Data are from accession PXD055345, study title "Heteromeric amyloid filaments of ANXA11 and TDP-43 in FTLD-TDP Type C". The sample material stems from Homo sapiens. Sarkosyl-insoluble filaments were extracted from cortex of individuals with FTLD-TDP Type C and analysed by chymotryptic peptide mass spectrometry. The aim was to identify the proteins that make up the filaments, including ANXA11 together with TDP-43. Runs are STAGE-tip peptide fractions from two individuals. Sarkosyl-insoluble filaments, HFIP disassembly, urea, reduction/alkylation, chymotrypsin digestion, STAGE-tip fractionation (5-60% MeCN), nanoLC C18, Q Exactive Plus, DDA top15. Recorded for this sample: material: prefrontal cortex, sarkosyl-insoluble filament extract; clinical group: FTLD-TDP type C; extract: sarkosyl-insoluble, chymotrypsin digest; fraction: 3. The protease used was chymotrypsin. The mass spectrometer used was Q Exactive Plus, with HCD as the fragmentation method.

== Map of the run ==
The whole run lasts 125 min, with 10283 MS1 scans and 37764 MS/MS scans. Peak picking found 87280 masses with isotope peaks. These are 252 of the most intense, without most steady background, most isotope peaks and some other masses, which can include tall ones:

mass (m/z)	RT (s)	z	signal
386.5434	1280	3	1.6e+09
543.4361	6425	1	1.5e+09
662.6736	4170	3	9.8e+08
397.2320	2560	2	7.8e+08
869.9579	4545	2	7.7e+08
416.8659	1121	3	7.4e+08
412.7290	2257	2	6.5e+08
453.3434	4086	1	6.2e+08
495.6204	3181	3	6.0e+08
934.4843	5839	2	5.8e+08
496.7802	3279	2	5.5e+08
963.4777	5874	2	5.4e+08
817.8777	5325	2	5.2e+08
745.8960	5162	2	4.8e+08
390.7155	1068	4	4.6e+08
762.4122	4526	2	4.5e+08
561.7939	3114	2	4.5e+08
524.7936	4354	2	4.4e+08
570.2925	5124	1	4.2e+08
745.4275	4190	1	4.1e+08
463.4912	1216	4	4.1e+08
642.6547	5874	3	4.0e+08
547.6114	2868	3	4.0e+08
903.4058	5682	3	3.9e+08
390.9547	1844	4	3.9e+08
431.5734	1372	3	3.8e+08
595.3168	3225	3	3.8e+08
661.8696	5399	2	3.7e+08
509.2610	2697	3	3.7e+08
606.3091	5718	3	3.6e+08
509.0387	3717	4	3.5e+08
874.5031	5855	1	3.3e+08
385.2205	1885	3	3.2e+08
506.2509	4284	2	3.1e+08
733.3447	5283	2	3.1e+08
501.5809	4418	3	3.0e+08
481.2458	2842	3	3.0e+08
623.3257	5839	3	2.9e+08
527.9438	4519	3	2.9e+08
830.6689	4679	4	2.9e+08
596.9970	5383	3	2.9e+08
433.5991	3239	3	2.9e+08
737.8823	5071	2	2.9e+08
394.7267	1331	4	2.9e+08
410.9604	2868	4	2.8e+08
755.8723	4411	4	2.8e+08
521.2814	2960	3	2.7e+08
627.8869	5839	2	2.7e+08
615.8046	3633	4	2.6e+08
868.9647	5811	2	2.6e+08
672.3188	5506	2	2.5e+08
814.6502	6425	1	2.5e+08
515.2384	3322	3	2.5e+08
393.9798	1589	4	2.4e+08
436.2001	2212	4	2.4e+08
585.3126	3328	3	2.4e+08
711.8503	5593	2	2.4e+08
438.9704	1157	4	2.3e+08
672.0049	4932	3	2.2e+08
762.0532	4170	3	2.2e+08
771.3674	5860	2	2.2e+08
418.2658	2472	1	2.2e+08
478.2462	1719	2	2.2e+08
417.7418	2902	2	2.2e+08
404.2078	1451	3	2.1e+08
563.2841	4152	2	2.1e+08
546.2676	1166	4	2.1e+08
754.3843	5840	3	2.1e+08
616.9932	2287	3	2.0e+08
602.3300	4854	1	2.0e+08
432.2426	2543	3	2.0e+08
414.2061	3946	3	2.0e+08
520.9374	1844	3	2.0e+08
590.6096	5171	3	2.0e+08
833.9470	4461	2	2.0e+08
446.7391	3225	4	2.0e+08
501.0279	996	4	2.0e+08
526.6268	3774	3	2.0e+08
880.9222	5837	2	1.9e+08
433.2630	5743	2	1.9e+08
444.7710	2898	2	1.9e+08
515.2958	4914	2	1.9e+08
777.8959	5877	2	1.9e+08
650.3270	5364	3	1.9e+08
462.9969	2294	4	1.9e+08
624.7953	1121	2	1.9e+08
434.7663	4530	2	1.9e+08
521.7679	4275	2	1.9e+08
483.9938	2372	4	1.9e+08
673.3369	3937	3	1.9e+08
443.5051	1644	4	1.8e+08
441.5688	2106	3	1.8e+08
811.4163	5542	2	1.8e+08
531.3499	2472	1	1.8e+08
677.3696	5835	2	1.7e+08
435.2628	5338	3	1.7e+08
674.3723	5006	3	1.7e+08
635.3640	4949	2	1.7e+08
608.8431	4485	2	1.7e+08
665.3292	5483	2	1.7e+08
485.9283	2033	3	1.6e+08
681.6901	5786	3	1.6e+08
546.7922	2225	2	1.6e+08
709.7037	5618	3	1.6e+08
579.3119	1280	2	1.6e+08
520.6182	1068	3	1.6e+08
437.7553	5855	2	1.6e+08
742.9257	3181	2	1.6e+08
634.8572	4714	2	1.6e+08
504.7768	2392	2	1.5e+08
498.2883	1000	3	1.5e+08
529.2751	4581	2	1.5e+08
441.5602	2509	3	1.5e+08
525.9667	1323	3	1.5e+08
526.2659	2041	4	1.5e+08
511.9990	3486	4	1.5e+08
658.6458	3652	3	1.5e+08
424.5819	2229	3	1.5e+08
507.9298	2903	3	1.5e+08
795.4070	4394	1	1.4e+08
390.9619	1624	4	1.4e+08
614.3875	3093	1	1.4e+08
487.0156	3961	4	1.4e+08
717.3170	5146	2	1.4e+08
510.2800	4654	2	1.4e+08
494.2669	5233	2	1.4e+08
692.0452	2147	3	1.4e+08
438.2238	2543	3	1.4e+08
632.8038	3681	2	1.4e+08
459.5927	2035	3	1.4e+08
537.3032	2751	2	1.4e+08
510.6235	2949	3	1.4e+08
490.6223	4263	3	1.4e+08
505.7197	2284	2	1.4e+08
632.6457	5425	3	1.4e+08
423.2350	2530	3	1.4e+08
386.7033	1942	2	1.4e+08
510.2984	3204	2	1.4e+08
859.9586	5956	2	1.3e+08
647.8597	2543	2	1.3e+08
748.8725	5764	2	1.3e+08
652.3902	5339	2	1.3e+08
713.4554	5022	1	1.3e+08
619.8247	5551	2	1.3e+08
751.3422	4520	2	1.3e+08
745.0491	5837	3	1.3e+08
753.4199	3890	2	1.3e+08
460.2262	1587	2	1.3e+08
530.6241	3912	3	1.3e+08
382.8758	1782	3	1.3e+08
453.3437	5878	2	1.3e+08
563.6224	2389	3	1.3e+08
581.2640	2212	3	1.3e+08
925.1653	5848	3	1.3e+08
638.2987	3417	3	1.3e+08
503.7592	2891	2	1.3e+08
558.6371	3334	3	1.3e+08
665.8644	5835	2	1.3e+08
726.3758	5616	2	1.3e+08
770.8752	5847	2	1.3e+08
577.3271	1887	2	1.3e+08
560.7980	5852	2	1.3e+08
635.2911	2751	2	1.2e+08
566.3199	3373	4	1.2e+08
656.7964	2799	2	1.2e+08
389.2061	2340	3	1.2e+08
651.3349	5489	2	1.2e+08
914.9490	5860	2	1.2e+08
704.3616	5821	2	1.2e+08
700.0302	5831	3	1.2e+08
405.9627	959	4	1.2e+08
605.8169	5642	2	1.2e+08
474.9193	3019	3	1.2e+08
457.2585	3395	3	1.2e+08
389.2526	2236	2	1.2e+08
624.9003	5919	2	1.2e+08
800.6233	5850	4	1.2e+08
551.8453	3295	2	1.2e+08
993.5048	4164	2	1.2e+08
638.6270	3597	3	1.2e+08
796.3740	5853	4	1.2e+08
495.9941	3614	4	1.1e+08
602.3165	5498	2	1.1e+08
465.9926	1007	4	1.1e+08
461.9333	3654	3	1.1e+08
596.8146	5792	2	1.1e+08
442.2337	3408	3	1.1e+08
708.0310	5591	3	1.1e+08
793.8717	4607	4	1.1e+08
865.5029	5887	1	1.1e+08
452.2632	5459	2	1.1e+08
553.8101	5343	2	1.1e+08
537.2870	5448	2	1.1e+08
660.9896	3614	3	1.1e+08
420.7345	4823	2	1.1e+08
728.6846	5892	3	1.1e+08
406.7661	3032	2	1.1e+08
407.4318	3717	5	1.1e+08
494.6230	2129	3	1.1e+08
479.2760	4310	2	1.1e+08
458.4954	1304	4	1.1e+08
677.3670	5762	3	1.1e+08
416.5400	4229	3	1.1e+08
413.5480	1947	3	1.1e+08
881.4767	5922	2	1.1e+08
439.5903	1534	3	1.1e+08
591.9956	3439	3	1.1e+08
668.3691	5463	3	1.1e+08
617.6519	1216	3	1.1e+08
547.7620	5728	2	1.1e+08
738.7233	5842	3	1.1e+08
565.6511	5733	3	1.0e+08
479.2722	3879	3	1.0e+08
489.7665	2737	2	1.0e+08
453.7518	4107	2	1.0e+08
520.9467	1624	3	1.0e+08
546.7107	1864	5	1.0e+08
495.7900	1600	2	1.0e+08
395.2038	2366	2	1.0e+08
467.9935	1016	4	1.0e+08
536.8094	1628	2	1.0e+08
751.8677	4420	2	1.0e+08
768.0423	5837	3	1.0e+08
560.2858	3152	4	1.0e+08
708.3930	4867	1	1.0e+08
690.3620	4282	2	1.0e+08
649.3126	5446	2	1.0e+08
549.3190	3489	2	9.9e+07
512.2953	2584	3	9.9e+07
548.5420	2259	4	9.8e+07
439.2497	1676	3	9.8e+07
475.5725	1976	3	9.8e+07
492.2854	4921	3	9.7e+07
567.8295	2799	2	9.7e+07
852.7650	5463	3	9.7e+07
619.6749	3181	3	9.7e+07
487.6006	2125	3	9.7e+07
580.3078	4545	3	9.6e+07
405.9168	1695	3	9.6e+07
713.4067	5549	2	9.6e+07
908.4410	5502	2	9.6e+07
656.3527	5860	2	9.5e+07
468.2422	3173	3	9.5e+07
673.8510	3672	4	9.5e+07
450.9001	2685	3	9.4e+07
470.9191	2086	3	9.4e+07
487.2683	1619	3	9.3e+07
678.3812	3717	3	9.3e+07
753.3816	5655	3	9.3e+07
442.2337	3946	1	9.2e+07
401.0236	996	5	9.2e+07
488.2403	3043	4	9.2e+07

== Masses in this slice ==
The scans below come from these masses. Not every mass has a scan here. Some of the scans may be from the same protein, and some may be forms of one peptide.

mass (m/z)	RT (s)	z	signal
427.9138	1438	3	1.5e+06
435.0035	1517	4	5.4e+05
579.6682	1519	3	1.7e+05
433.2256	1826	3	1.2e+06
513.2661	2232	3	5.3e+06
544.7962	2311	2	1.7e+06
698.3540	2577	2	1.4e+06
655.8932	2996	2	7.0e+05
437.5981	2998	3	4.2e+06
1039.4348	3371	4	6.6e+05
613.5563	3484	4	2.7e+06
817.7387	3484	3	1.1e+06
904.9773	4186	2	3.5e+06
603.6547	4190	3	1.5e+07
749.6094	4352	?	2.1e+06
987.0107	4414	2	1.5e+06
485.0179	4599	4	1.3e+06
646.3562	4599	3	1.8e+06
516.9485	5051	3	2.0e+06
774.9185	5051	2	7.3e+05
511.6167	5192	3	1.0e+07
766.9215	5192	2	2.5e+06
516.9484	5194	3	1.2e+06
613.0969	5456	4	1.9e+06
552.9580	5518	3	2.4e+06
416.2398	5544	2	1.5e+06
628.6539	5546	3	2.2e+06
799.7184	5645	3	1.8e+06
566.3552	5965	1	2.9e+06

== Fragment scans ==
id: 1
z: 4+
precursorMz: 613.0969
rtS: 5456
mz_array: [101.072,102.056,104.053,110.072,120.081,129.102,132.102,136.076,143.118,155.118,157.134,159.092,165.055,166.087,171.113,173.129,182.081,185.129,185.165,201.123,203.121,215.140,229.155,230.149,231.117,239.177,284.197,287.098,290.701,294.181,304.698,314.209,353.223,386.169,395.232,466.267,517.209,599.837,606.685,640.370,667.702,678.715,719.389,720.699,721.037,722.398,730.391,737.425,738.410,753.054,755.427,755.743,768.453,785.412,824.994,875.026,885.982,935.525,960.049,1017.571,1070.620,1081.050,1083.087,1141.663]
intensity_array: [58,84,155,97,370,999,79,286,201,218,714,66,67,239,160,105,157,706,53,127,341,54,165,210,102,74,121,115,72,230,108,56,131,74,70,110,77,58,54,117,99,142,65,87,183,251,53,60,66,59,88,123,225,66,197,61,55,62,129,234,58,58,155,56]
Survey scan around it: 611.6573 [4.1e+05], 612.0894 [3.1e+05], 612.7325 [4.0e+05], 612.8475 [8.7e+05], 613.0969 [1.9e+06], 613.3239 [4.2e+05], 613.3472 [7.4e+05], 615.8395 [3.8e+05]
Peaks accounted for:
166.087	y1
294.181	y2
395.232	y3
466.267	y4
737.425	y7
768.453	y15^2
824.994	y16^2
960.049	y19^2
640.370	y19^3
1017.571	y20^2
678.715	y20^3
1083.087	y21^2
722.398	y21^3
755.427	y22^3
185.129	b2
284.197	b3
935.525	b19^2
157.134	a2
143.118	internal AV-CO
171.113	internal AV
203.121	internal VM-CO
215.140	internal IT
230.149	internal TK
231.117	internal VM
287.098	internal DGN
314.209	internal VIT
386.169	internal DGNV
104.053	imm(M)
120.081	imm(F)
Match: LAVMDGNVITAKRTAAVSAIATKF at M+1
Confidence: near certain
From: Ketimine reductase mu-crystallin (CRYM, Q14894)

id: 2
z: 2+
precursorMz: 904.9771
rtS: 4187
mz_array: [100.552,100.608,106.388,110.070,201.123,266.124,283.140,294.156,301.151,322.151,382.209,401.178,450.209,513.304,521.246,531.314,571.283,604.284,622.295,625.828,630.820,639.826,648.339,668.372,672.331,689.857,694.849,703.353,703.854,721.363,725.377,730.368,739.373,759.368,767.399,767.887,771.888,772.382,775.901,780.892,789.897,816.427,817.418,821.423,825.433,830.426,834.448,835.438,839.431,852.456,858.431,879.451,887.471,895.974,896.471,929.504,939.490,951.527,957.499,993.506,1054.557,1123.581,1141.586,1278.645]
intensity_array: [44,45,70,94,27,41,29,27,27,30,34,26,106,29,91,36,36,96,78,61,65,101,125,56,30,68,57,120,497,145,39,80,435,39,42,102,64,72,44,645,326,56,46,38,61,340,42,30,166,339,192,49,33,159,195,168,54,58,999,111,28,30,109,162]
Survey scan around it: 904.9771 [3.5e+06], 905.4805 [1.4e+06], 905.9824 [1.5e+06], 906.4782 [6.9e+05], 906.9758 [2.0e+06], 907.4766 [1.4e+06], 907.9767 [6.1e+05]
Peaks accounted for:
531.314	y5
668.372	y6
852.456	y8
951.527	y9
401.178	b3
571.283	b5
672.331	b6
759.368	b7
858.431	b8
957.499	b9
1054.557	b10
1141.586	b11
1278.645	b12
639.826	b12^2
703.854	b13^2
739.373	b14^2
789.897	b15^2
839.431	b16^2
513.304	y5-H2O
834.448	y8-H2O
835.438	y8-NH3
939.490	b9-H2O
1123.581	b11-H2O
630.820	b12-H2O^2
694.849	b13-H2O^2
730.368	b14-H2O^2
780.892	b15-H2O^2
830.426	b16-H2O^2
929.504	a9
895.974	precursor-H2O^2
896.471	precursor-NH3^2
201.123	internal TV
266.124	internal HQ
283.140	internal QAT-H2O
301.151	internal QAT
322.151	internal PSH
450.209	internal PSHQ
521.246	internal PSHQA
622.295	internal PSHQAT
110.070	imm(H)
Match: EDRGITSVVPSHQATVL
Confidence: near certain
From: Ketimine reductase mu-crystallin (CRYM, Q14894)

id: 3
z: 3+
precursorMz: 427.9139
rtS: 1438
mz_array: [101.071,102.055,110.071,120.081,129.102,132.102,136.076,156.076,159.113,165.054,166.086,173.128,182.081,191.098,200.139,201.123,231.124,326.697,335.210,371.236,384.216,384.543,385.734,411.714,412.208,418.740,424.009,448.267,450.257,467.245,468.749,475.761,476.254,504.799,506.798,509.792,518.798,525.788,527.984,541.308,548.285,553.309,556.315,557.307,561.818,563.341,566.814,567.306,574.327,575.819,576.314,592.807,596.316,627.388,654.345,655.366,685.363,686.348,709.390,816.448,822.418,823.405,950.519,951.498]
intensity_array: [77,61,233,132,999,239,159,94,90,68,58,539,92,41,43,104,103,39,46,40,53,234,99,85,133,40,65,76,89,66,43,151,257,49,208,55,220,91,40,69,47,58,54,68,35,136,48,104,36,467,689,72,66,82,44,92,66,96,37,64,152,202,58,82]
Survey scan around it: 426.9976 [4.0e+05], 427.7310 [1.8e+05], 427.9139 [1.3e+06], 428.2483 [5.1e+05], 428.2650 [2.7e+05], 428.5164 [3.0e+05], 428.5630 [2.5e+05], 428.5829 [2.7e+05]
Peaks accounted for:
132.102	y1
574.327	y5
541.308	y9^2
201.123	b2
518.798	b9^2
575.819	b10^2
556.315	y5-H2O
557.307	y5-NH3
468.749	y8-NH3^2
448.267	b4-H2O
509.792	b9-H2O^2
566.814	b10-H2O^2
567.306	b10-NH3^2
173.128	a2
102.055	imm(E)
110.071	imm(H)
Match: TVKHELRTANL
Confidence: very likely
From: Ribosomal protein S6 kinase alpha-5 (RPS6KA5, O75582)

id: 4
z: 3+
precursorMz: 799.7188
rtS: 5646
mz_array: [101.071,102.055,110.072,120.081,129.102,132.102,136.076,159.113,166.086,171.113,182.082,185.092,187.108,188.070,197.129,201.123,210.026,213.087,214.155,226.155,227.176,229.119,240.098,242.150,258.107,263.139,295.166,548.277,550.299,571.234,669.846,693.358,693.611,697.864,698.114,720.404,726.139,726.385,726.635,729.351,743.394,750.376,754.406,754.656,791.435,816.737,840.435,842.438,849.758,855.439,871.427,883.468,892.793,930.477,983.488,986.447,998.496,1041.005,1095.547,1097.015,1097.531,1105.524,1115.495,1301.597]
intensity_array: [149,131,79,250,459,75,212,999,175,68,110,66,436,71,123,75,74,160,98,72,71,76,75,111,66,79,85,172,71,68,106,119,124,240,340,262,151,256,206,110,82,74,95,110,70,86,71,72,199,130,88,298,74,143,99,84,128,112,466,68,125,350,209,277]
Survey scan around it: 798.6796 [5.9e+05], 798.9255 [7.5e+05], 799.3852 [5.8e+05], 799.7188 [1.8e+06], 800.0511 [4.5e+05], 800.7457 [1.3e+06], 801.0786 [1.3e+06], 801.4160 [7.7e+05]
Peaks accounted for:
166.086	y1
550.299	y4
720.404	y6
883.468	y7
998.496	y8
1095.547	y9
548.277	y9^2
983.488	y17^2
1041.005	y18^2
1105.524	y19^2
187.108	b2
729.351	b7
842.438	b8
1301.597	b12
1097.015	y19-NH3^2
159.113	a2
171.113	internal GI
185.092	internal DP-CO
201.123	internal LS
213.087	internal DP
229.119	internal VE
240.098	internal QE-H2O
258.107	internal QE
101.071	imm(Q)
102.055	imm(E)
120.081	imm(F)
136.076	imm(Y)
Match: SVEDAARLSQEDPDYGIRDLF at M+1
Confidence: near certain
From: Catalase (CAT, P04040)

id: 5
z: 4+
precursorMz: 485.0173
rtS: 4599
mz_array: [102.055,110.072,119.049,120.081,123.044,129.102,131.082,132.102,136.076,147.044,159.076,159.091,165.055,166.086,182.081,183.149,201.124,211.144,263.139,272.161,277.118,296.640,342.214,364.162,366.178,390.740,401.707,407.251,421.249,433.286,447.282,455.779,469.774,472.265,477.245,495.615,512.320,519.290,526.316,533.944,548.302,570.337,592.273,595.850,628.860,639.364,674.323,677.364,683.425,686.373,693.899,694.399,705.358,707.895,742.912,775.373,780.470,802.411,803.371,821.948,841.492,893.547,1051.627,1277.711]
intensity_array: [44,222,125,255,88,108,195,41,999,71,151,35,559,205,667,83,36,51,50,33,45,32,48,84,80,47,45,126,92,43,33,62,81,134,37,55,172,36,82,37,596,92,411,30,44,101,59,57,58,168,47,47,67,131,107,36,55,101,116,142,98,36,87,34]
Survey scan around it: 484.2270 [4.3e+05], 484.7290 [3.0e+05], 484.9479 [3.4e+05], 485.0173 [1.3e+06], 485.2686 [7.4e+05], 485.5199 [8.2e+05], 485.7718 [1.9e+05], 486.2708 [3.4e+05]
Peaks accounted for:
182.081	y1
159.076	b2
272.161	b3
841.492	b8
421.249	b8^2
469.774	b9^2
1051.627	b10
526.316	b10^2
1277.711	b12
639.364	b12^2
707.895	b13^2
472.265	b13^3
821.948	b15^2
548.302	b15^3
131.082	a2
183.149	internal PI-CO
211.144	internal PI
364.162	internal PEH
366.178	internal HID
477.245	internal IPEH
592.273	internal PEHID
705.358	internal PEHIDI
102.055	imm(E)
110.072	imm(H)
136.076	imm(Y)
Match: SAIGKREVPIPEHIDIY
Confidence: near certain
From: ATP-binding cassette sub-family F member 2 (ABCF2, Q9UG63)

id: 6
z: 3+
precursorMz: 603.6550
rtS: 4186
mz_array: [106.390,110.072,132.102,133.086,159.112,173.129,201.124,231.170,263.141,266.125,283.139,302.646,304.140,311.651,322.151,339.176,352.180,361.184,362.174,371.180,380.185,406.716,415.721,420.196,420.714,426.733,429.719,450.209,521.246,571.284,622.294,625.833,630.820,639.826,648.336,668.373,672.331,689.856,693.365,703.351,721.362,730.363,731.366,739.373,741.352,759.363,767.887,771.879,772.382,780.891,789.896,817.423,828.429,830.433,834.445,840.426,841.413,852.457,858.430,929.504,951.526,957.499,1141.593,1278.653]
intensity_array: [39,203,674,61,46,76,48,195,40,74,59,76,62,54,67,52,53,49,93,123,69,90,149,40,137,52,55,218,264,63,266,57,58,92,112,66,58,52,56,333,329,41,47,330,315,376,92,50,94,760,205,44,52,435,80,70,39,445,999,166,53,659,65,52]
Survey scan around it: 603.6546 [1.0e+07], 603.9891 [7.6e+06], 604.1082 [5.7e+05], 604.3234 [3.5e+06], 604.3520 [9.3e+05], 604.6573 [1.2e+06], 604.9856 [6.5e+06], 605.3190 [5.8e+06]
The same neutral mass as scan 2, at another charge and at about the same time. The peaks in common include that scan's b11, b12, b12^2, b14^2, b15^2, y6, y8 and y9.
Peaks accounted for:
132.102	y1
231.170	y2
668.373	y6
852.457	y8
426.733	y8^2
951.526	y9
571.284	b5
672.331	b6
759.363	b7
380.185	b7^2
858.430	b8
429.719	b8^2
957.499	b9
1141.593	b11
1278.653	b12
639.826	b12^2
739.373	b14^2
789.896	b15^2
834.445	y8-H2O
741.352	b7-H2O
371.180	b7-H2O^2
840.426	b8-H2O
841.413	b8-NH3
420.714	b8-H2O^2
630.820	b12-H2O^2
730.363	b14-H2O^2
780.891	b15-H2O^2
830.433	b16-H2O^2
731.366	a7
929.504	a9
173.129	internal TV-CO
201.124	internal TV
266.125	internal HQ
304.140	internal PSH-H2O
322.151	internal PSH
450.209	internal PSHQ
521.246	internal PSHQA
622.294	internal PSHQAT
110.072	imm(H)
Match: EDRGITSVVPSHQATVL
Confidence: near certain
From: Ketimine reductase mu-crystallin (CRYM, Q14894)

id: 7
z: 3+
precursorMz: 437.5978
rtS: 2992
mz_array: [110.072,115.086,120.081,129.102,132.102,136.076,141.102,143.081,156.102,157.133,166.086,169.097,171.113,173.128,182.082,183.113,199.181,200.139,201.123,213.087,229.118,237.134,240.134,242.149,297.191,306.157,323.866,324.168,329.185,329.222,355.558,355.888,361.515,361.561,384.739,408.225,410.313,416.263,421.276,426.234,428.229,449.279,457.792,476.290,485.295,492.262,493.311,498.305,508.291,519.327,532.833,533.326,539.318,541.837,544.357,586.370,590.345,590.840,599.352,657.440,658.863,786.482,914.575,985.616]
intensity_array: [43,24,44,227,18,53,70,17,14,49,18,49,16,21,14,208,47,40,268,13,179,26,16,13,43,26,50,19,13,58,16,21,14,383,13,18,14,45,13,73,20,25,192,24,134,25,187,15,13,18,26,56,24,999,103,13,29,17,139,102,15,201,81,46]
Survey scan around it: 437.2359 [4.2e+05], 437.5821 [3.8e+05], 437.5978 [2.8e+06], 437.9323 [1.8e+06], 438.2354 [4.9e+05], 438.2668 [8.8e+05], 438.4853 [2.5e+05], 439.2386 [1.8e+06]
Peaks accounted for:
132.102	y1
416.263	y3
544.357	y4
657.440	y5
329.222	y5^2
786.482	y6
914.575	y7
457.792	y7^2
985.616	y8
493.311	y8^2
541.837	y9^2
361.561	y9^3
599.352	y10^2
229.118	b2
590.345	b10^2
242.149	y2-H2O
384.739	y6-H2O^2
449.279	y7-NH3^2
532.833	y9-H2O^2
533.326	y9-NH3^2
590.840	y10-NH3^2
201.123	a2
141.102	internal PA-CO
169.097	internal PA
200.139	internal AK
213.087	internal DP
297.191	internal PAK
329.185	internal AKE
426.234	internal PAKE
539.318	internal PAKEI
Match: LDPAKEIKRQL
Confidence: near certain
From: Band 4.1-like protein 2 (EPB41L2, O43491)

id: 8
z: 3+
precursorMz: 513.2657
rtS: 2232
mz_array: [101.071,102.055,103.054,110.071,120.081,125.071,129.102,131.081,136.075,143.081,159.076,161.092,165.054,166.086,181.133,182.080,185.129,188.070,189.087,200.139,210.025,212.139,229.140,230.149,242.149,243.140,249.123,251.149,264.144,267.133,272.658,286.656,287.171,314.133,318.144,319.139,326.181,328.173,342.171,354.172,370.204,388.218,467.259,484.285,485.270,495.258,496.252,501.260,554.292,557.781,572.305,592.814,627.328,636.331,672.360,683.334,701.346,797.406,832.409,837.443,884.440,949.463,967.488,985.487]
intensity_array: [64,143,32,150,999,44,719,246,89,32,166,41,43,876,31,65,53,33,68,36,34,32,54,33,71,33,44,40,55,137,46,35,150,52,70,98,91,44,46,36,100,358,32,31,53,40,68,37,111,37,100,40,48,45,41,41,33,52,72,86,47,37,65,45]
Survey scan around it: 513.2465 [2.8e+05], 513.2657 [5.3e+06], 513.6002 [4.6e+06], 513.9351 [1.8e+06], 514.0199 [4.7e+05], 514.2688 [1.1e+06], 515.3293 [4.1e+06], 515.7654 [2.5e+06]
Peaks accounted for: -
Match: unidentified

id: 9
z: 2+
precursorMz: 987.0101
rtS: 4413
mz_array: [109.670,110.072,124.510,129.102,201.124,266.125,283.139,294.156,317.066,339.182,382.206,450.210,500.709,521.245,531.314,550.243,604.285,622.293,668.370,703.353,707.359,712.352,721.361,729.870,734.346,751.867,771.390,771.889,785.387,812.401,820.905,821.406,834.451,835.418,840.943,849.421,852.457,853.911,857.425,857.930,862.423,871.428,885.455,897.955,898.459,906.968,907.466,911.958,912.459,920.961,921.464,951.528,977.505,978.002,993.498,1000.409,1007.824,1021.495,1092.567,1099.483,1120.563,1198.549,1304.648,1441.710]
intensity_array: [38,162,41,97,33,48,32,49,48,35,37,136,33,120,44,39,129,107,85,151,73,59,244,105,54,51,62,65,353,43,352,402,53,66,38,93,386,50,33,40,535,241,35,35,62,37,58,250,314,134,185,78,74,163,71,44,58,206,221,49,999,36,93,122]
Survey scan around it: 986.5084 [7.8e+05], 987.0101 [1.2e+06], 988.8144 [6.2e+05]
Peaks accounted for:
531.314	y5
668.370	y6
852.457	y8
951.528	y9
734.346	b6
1021.495	b9
1120.563	b10
1304.648	b12
1441.710	b13
721.361	b13^2
785.387	b14^2
820.905	b15^2
871.428	b16^2
920.961	b17^2
834.451	y8-H2O
712.352	b13-H2O^2
862.423	b16-H2O^2
911.958	b17-H2O^2
993.498	a9
1092.567	a10
977.505	precursor-H2O^2
978.002	precursor-NH3^2
201.124	internal TV
266.125	internal HQ
450.210	internal PSHQ
521.245	internal PSHQA
622.293	internal PSHQAT
110.072	imm(H)
821.406	b15^2 isotope
912.459	b17-H2O^2 isotope
921.464	b17^2 isotope
Match: YEDRGITSVVPSHQATVL at M+1
Confidence: near certain
From: Ketimine reductase mu-crystallin (CRYM, Q14894)

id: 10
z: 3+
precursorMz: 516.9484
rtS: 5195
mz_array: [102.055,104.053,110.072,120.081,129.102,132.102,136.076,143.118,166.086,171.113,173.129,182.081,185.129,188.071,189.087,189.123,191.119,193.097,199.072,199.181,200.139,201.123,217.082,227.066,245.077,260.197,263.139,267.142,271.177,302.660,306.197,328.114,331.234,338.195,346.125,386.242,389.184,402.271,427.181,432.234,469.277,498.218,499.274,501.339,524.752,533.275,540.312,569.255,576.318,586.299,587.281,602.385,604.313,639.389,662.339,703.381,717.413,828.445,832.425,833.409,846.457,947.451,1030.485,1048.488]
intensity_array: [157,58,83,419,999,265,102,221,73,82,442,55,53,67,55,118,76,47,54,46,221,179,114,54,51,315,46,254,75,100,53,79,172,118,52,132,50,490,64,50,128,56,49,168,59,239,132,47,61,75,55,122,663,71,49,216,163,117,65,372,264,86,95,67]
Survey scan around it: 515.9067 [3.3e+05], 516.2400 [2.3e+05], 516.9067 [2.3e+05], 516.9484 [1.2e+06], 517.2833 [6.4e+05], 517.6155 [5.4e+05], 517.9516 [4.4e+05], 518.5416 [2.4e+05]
Peaks accounted for:
132.102	y1
260.197	y2
331.234	y3
402.271	y4
501.339	y5
602.385	y6
717.413	y7
846.457	y8
386.242	b4
533.275	b5
267.142	b5^2
604.313	b6
302.660	b6^2
703.381	b7
832.425	b8
947.451	b9
524.752	b10^2
828.445	y8-H2O
469.277	b5-CH4SO
540.312	b6-CH4SO
586.299	b6-H2O
587.281	b6-NH3
1030.485	b10-H2O
576.318	a6
143.118	internal LG-CO
171.113	internal LG
173.129	internal SL-CO
189.087	internal DT-CO
199.072	internal DT-H2O
200.139	internal AK
201.123	internal SL
217.082	internal DT
227.066	internal ED-H2O
245.077	internal ED
271.177	internal AAK
328.114	internal EDT-H2O
346.125	internal EDT
389.184	internal LGM(+15.99)A
102.055	imm(E)
104.053	imm(M)
Match: KSLGM(+15.99)AVEDTVAAKL
Confidence: near certain
From: Ketimine reductase mu-crystallin (CRYM, Q14894)

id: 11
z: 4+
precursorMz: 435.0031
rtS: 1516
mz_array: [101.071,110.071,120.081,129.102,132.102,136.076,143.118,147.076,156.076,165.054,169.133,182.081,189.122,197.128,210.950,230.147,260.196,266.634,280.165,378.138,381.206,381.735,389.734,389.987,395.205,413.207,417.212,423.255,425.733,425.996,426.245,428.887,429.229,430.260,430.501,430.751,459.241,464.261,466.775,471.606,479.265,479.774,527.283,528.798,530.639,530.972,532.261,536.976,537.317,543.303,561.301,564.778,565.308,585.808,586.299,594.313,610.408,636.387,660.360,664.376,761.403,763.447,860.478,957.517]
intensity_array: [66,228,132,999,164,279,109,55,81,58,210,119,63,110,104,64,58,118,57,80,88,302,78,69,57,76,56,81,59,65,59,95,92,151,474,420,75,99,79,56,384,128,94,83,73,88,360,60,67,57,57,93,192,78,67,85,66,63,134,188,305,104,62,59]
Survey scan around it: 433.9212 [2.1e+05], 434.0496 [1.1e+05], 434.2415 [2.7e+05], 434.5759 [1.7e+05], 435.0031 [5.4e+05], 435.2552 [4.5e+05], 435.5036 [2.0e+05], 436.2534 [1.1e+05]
Peaks accounted for:
182.081	y1
395.205	y3
532.261	y4
266.634	y4^2
660.360	y5
761.403	y6
381.206	y6^2
860.478	y7
957.517	y8
479.265	y8^2
528.798	y9^2
471.606	y12^3
536.976	y14^3
464.261	b4-NH3
565.308	b5-NH3
664.376	b6-NH3
763.447	b7-NH3
381.735	b7-H2O^2
430.260	b8-H2O^2
101.071	a1
430.501	precursor-H2O^4
430.751	precursor-NH3^4
169.133	internal PV-CO
197.128	internal PV
110.071	imm(H)
136.076	imm(Y)
Match: QPVRTVVPVTKHRGY
Confidence: near certain
From: Ketimine reductase mu-crystallin (CRYM, Q14894)

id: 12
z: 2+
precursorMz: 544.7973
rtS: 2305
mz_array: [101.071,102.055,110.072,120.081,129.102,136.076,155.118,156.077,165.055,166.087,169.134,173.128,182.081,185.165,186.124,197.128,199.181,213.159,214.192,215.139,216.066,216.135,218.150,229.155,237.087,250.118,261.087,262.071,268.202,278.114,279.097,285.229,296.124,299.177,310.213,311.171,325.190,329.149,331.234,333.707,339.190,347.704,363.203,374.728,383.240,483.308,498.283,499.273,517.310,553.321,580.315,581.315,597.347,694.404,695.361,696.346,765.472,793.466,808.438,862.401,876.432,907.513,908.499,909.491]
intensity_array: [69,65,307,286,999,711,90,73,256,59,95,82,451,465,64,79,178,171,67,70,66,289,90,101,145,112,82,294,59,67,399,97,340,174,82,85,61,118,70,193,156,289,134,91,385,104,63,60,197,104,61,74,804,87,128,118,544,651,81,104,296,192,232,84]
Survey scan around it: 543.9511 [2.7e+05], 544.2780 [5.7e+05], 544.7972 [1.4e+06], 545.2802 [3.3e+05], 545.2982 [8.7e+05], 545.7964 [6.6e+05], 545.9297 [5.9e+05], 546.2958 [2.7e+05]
Peaks accounted for:
182.081	y1
296.124	y2
876.432	y7
213.159	b2
483.308	b4
597.347	b5
299.177	b5^2
694.404	b6
347.704	b6^2
793.466	b7
907.513	b8
278.114	y2-H2O
279.097	y2-NH3
580.315	b5-NH3
339.190	b6-NH3^2
185.165	a2
765.472	a7
169.134	internal PV-CO
197.128	internal PV
311.171	internal NPV
136.076	imm(Y)
Match: VLNRNPVNY
Confidence: near certain
From: Catalase (CAT, P04040)

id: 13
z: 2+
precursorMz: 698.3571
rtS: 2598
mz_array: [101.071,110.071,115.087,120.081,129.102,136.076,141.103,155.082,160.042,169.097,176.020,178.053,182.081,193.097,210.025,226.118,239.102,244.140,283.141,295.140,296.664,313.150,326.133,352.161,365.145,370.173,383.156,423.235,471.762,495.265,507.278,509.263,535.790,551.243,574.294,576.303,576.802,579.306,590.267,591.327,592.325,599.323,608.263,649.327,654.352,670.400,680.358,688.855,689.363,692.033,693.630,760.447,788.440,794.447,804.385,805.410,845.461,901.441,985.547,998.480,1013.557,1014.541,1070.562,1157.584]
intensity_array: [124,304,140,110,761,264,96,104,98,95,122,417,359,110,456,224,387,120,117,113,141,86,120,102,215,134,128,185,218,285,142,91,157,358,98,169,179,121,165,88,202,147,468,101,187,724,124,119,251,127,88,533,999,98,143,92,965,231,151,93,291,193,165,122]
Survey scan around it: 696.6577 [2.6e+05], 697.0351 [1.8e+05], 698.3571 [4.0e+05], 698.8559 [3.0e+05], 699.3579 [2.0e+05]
Peaks accounted for:
182.081	y1
239.102	y2
326.133	y3
383.156	y4
551.243	y6
608.263	y7
804.385	y9
901.441	y10
998.480	y11
244.140	b2
495.265	b5
592.325	b6
689.363	b7
788.440	b8
845.461	b9
423.235	b9^2
471.762	b10^2
1013.557	b11
507.278	b11^2
1070.562	b12
535.790	b12^2
579.306	b13^2
365.145	y4-H2O
760.447	a8
141.103	internal PA-CO
155.082	internal GP
169.097	internal PA
226.118	internal GPA
283.141	internal GPAG
313.150	internal PAGS
370.173	internal PAGSG
136.076	imm(Y)
Match: SRGPPPPVGPAGSGY
Confidence: near certain
From: Cyclin-G-associated kinase (GAK, O14976)

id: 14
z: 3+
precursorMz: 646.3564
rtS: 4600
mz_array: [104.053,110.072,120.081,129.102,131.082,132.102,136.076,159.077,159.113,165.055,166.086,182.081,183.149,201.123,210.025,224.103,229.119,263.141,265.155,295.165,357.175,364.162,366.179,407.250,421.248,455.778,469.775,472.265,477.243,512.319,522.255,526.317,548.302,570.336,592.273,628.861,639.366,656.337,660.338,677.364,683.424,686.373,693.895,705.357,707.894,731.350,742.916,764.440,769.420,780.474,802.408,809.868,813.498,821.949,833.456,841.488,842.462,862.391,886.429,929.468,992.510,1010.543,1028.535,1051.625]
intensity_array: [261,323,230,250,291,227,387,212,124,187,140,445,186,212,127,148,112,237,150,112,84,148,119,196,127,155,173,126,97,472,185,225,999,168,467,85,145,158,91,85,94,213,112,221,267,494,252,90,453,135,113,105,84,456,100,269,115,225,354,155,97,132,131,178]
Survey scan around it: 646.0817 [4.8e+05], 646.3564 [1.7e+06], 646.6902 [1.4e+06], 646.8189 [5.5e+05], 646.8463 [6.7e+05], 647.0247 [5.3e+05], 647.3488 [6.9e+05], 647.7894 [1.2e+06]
The same neutral mass as scan 5, in a different charge state and at about the same time. Shared peaks include scan 5's b8^2, b9^2, b10, b10^2, b12^2, b13^2, b15^2 and y1.
Peaks accounted for:
182.081	y1
295.165	y2
660.338	y5
886.429	y7
833.456	y14^2
159.077	b2
841.488	b8
421.248	b8^2
469.775	b9^2
1051.625	b10
526.317	b10^2
639.366	b12^2
707.894	b13^2
764.440	b14^2
821.949	b15^2
131.082	a2
813.498	a8
364.162	internal PEH
366.179	internal HID
477.243	internal IPEH
592.273	internal PEHID
705.357	internal PEHIDI
110.072	imm(H)
136.076	imm(Y)
Match: SAIGKREVPIPEHIDIY
Confidence: near certain
From: ATP-binding cassette sub-family F member 2 (ABCF2, Q9UG63)

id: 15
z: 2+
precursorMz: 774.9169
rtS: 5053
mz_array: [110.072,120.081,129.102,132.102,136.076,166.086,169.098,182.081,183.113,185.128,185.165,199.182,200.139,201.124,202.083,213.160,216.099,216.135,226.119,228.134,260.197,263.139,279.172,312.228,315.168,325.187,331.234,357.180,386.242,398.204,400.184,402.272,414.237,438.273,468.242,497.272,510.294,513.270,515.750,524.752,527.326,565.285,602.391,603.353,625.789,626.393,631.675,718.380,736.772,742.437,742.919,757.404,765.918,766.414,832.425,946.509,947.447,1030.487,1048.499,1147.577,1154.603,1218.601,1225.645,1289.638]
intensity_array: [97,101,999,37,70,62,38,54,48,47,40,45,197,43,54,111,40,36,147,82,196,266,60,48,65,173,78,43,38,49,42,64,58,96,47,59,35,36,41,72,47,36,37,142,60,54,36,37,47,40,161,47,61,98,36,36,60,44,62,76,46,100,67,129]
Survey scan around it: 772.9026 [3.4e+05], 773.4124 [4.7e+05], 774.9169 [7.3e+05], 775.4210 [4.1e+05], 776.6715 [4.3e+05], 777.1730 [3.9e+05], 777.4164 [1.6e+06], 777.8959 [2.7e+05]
The same neutral mass as scan 10, in a different charge state, but 2 min earlier. The peaks in common include that scan's b8, b9, b10^2, y1, y2, y3, y4 and y6.
Peaks accounted for:
132.102	y1
260.197	y2
331.234	y3
402.272	y4
602.391	y6
216.135	b2
386.242	b4
832.425	b8
947.447	b9
1048.499	b10
524.752	b10^2
1147.577	b11
1218.601	b12
1289.638	b13
1030.487	b10-H2O
515.750	b10-H2O^2
565.285	b11-H2O^2
1154.603	b12-CH4SO
1225.645	b13-CH4SO
742.919	precursor-CH4SO^2
765.918	precursor-H2O^2
766.414	precursor-NH3^2
Match: KSLGM(+15.99)AVEDTVAAKL
Confidence: near certain
From: Ketimine reductase mu-crystallin (CRYM, Q14894)

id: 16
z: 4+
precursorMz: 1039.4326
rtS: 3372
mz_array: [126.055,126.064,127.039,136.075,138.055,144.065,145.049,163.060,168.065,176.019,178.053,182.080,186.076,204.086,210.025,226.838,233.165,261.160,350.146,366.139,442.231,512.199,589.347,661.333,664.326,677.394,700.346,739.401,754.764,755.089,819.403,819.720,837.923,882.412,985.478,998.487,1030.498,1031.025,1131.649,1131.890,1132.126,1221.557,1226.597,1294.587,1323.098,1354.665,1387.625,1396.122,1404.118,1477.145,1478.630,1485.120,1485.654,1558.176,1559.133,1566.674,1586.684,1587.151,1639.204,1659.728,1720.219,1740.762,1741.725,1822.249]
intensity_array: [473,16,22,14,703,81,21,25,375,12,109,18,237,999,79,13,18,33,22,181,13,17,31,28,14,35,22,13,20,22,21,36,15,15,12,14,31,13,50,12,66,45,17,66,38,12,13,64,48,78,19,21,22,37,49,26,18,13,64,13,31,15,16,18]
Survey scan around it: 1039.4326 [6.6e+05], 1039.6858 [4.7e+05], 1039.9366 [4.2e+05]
Peaks accounted for: -
Match: no confident match

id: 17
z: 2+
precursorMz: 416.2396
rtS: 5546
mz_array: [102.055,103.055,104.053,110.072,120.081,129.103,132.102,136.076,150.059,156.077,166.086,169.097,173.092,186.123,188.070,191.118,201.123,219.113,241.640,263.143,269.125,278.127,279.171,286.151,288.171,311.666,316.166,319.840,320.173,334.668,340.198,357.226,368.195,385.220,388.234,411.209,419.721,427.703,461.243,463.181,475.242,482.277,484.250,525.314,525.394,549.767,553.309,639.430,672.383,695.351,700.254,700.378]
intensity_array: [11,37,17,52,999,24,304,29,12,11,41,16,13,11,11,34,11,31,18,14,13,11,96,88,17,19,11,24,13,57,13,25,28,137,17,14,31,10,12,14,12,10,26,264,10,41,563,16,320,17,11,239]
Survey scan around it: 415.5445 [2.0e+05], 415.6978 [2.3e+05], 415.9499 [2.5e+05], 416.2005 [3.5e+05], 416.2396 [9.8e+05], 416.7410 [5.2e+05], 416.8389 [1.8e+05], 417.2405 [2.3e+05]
Peaks accounted for:
132.102	y1
279.171	y2
286.151	b2
385.220	b3
482.277	b4
241.640	b4^2
553.309	b5
700.378	b6
269.125	b2-NH3
368.195	b3-NH3
102.055	a1
357.226	a3
525.314	a5
672.383	a6
169.097	internal PA
191.118	internal AF-CO
219.113	internal AF
316.166	internal PAF
120.081	imm(F)
Match: (+42.01)-SRVPAFL
Confidence: near certain
From: Ketimine reductase mu-crystallin (CRYM, Q14894)

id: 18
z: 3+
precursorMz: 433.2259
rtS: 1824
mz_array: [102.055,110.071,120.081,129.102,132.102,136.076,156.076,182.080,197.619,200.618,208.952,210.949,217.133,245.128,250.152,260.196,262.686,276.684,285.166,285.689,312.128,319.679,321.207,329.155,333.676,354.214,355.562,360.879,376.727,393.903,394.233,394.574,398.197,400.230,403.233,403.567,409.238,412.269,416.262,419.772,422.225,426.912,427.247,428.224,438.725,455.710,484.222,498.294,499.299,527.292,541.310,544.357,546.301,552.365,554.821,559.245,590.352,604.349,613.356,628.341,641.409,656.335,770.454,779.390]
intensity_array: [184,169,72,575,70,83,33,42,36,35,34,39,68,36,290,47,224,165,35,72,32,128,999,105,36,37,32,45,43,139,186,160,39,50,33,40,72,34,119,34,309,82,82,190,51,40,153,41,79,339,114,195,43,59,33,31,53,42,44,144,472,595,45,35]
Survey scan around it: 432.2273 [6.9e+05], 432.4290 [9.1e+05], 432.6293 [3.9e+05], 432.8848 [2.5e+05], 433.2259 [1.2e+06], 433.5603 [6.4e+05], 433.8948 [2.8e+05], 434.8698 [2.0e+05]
Peaks accounted for:
132.102	y1
260.196	y2
779.390	y7
438.725	y8^2
285.166	b2
422.225	b3
333.676	b5^2
398.197	b6^2
455.710	b7^2
484.222	b8^2
394.233	a3
102.055	imm(E)
110.071	imm(H)
120.081	imm(F)
Match: RQHPFEDGAKL
Confidence: near certain
From: Cyclin-G-associated kinase (GAK, O14976)
Likely also present: AERLGEAKPRGL (3+), giving b5 527.292, y6 641.409, b6 656.335, y7 770.454

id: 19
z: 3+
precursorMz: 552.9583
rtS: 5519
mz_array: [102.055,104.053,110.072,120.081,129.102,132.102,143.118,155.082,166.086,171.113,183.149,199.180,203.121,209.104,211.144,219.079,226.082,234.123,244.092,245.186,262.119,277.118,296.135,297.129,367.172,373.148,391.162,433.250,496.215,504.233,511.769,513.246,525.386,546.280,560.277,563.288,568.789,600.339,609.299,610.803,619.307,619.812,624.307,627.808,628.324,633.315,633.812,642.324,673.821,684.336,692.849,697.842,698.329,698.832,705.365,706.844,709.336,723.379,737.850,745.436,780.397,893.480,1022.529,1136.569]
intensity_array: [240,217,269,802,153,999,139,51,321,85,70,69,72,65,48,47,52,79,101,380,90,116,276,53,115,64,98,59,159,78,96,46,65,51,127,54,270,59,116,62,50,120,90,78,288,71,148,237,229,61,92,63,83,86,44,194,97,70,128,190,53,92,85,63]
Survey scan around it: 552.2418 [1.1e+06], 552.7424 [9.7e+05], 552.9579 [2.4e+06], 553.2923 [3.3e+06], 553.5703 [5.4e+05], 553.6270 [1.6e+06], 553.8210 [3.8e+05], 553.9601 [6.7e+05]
Peaks accounted for:
132.102	y1
245.186	y2
296.135	b3
367.172	b4
496.215	b5
624.307	b6
723.379	b7
780.397	b8
893.480	b9
1022.529	b10
511.769	b10^2
1136.569	b11
568.789	b11^2
642.324	b12^2
706.844	b13^2
705.365	b7-H2O
560.277	b11-NH3^2
633.315	b12-H2O^2
633.812	b12-NH3^2
697.842	b13-H2O^2
698.329	b13-NH3^2
143.118	internal GI-CO
171.113	internal GI
209.104	internal HA
226.082	internal EN-H2O
234.123	internal NF-CO
244.092	internal EN
262.119	internal NF
277.118	internal FE
373.148	internal ENF-H2O
391.162	internal ENF
102.055	imm(E)
110.072	imm(H)
120.081	imm(F)
698.832	b13-NH3^2 isotope
Match: TGHAEKVGIENFELL
Confidence: near certain
From: Ribosomal protein S6 kinase alpha-5 (RPS6KA5, O75582)

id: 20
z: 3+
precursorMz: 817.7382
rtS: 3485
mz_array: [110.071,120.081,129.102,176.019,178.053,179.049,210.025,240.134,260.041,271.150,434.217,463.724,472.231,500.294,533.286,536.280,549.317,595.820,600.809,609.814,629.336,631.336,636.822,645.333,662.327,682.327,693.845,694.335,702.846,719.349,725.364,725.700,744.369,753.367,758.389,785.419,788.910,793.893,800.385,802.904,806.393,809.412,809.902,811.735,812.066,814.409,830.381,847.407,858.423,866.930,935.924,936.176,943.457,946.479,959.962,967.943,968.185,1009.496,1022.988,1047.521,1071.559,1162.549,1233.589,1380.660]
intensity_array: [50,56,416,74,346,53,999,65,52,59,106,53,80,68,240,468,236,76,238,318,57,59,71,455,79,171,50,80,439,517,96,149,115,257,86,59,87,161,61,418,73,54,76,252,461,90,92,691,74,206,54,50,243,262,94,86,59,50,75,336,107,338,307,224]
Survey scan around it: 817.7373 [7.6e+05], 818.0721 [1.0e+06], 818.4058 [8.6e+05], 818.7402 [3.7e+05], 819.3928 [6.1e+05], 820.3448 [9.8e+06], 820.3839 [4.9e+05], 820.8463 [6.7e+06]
Peaks accounted for:
179.049	y1
434.217	y3
533.286	y4
662.327	y5
719.349	y6
847.407	y7
946.479	y8
1047.521	y9
1162.549	y10
1233.589	y11
1380.660	y12
271.150	b2
500.294	b4
629.336	b5
814.409	b7
943.457	b8
472.231	b8^2
1071.559	b9
536.280	b9^2
609.814	b10^2
645.333	b11^2
702.846	b12^2
753.367	b13^2
802.904	b14^2
866.930	b15^2
959.962	b17^2
1009.496	b18^2
830.381	y7-NH3
967.943	y17-NH3^2
725.364	b6-H2O
463.724	b8-NH3^2
600.809	b10-H2O^2
636.822	b11-NH3^2
693.845	b12-H2O^2
694.335	b12-NH3^2
744.369	b13-H2O^2
793.893	b14-H2O^2
858.423	b15-NH3^2
811.735	precursor-H2O^3
812.066	precursor-NH3^3
120.081	imm(F)
Match: NRTKENAEKFADTVQGEVRVC(+57.02)
Confidence: near certain
From: Ketimine reductase mu-crystallin (CRYM, Q14894)

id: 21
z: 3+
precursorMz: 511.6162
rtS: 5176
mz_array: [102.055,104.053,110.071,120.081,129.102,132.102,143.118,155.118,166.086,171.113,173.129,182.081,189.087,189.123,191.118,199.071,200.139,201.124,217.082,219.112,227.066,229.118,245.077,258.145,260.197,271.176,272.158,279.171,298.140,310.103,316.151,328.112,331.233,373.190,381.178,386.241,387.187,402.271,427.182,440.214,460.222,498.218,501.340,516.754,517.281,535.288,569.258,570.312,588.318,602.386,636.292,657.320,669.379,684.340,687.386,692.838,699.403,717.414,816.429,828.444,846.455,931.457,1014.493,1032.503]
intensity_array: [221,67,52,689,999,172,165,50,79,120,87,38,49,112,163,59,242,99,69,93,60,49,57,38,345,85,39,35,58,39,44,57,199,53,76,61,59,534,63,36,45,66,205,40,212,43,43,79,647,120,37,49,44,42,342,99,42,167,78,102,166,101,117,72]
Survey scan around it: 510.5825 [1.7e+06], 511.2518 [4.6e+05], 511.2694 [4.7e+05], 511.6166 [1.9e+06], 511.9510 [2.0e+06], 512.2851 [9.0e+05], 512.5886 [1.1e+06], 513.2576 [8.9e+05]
Relative to scan 15, this peptide measures about 15.99 Da lighter. Recurring here: that scan's b4, y1, y2, y3, y4 and y6. Shifted by that mass, divided by the ion's charge: that scan's b8 to 816.429, b9 to 931.457, b10 to 1032.503, b10^2 to 516.754.
Peaks accounted for:
132.102	y1
260.197	y2
331.233	y3
402.271	y4
501.340	y5
602.386	y6
717.414	y7
846.455	y8
386.241	b4
517.281	b5
588.318	b6
687.386	b7
816.429	b8
931.457	b9
1032.503	b10
516.754	b10^2
699.403	y7-H2O
828.444	y8-H2O
570.312	b6-H2O
669.379	b7-H2O
1014.493	b10-H2O
143.118	internal LG-CO
171.113	internal LG
173.129	internal SL-CO
189.087	internal DT-CO
199.071	internal DT-H2O
200.139	internal AK
201.124	internal SL
217.082	internal DT
227.066	internal ED-H2O
229.118	internal VE
245.077	internal ED
258.145	internal SLG
271.176	internal AAK
272.158	internal TVA
298.140	internal DTV-H2O
316.151	internal DTV
373.190	internal LGMA
387.187	internal DTVA
102.055	imm(E)
104.053	imm(M)
Match: KSLGMAVEDTVAAKL
Confidence: near certain
From: Ketimine reductase mu-crystallin (CRYM, Q14894)

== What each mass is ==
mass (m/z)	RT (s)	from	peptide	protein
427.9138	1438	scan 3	TVKHELRTANL	RPS6KA5
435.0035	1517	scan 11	QPVRTVVPVTKHRGY	CRYM
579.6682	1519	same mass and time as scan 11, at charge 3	QPVRTVVPVTKHRGY	CRYM
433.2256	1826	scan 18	RQHPFEDGAKL	GAK
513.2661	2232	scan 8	unassigned	-
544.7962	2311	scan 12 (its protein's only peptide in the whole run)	VLNRNPVNY	CAT (rests on one peptide)
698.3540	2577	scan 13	SRGPPPPVGPAGSGY	GAK
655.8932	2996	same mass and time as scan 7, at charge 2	LDPAKEIKRQL	EPB41L2
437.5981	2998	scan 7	LDPAKEIKRQL	EPB41L2
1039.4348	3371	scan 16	unassigned	-
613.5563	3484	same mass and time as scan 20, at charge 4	NRTKENAEKFADTVQGEVRVC(+57.02)	CRYM
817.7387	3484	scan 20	NRTKENAEKFADTVQGEVRVC(+57.02)	CRYM
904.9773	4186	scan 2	EDRGITSVVPSHQATVL	CRYM
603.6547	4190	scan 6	EDRGITSVVPSHQATVL	CRYM
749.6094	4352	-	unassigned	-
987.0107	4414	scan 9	YEDRGITSVVPSHQATVL at M+1	CRYM
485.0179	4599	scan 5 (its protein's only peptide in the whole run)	SAIGKREVPIPEHIDIY	ABCF2 (rests on one peptide)
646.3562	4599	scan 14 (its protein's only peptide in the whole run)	SAIGKREVPIPEHIDIY	ABCF2 (rests on one peptide)
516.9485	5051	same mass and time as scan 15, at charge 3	KSLGM(+15.99)AVEDTVAAKL	CRYM
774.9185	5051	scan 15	KSLGM(+15.99)AVEDTVAAKL	CRYM
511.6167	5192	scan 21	KSLGMAVEDTVAAKL	CRYM
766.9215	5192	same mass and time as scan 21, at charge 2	KSLGMAVEDTVAAKL	CRYM
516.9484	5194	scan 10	KSLGM(+15.99)AVEDTVAAKL	CRYM
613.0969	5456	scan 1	LAVMDGNVITAKRTAAVSAIATKF at M+1	CRYM
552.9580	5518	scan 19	TGHAEKVGIENFELL	RPS6KA5
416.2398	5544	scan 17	(+42.01)-SRVPAFL	CRYM
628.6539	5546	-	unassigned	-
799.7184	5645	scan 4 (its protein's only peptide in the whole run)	SVEDAARLSQEDPDYGIRDLF at M+1	CAT (rests on one peptide)
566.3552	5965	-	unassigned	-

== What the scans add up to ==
- Scans 1, 2, 6, 9, 10, 11, 15, 17, 20 and 21: 7 peptides of Ketimine reductase mu-crystallin (CRYM, Q14894). These scans cover residues 2-8, 44-58, 80-97, 107-130, 168-188 and 291-305 of its 314 residues.
- Scans 3 and 19: 2 peptides of Ribosomal protein S6 kinase alpha-5 (RPS6KA5, O75582). These scans cover residues 27-52 of its 802 residues.
- Scans 4 and 12: 2 peptides of Catalase (CAT, P04040). These scans cover residues 246-266 and 317-325 of its 527 residues.
- Scans 13 and 18: 2 peptides of Cyclin-G-associated kinase (GAK, O14976). These scans cover residues 259-269 and 344-358 of its 1311 residues.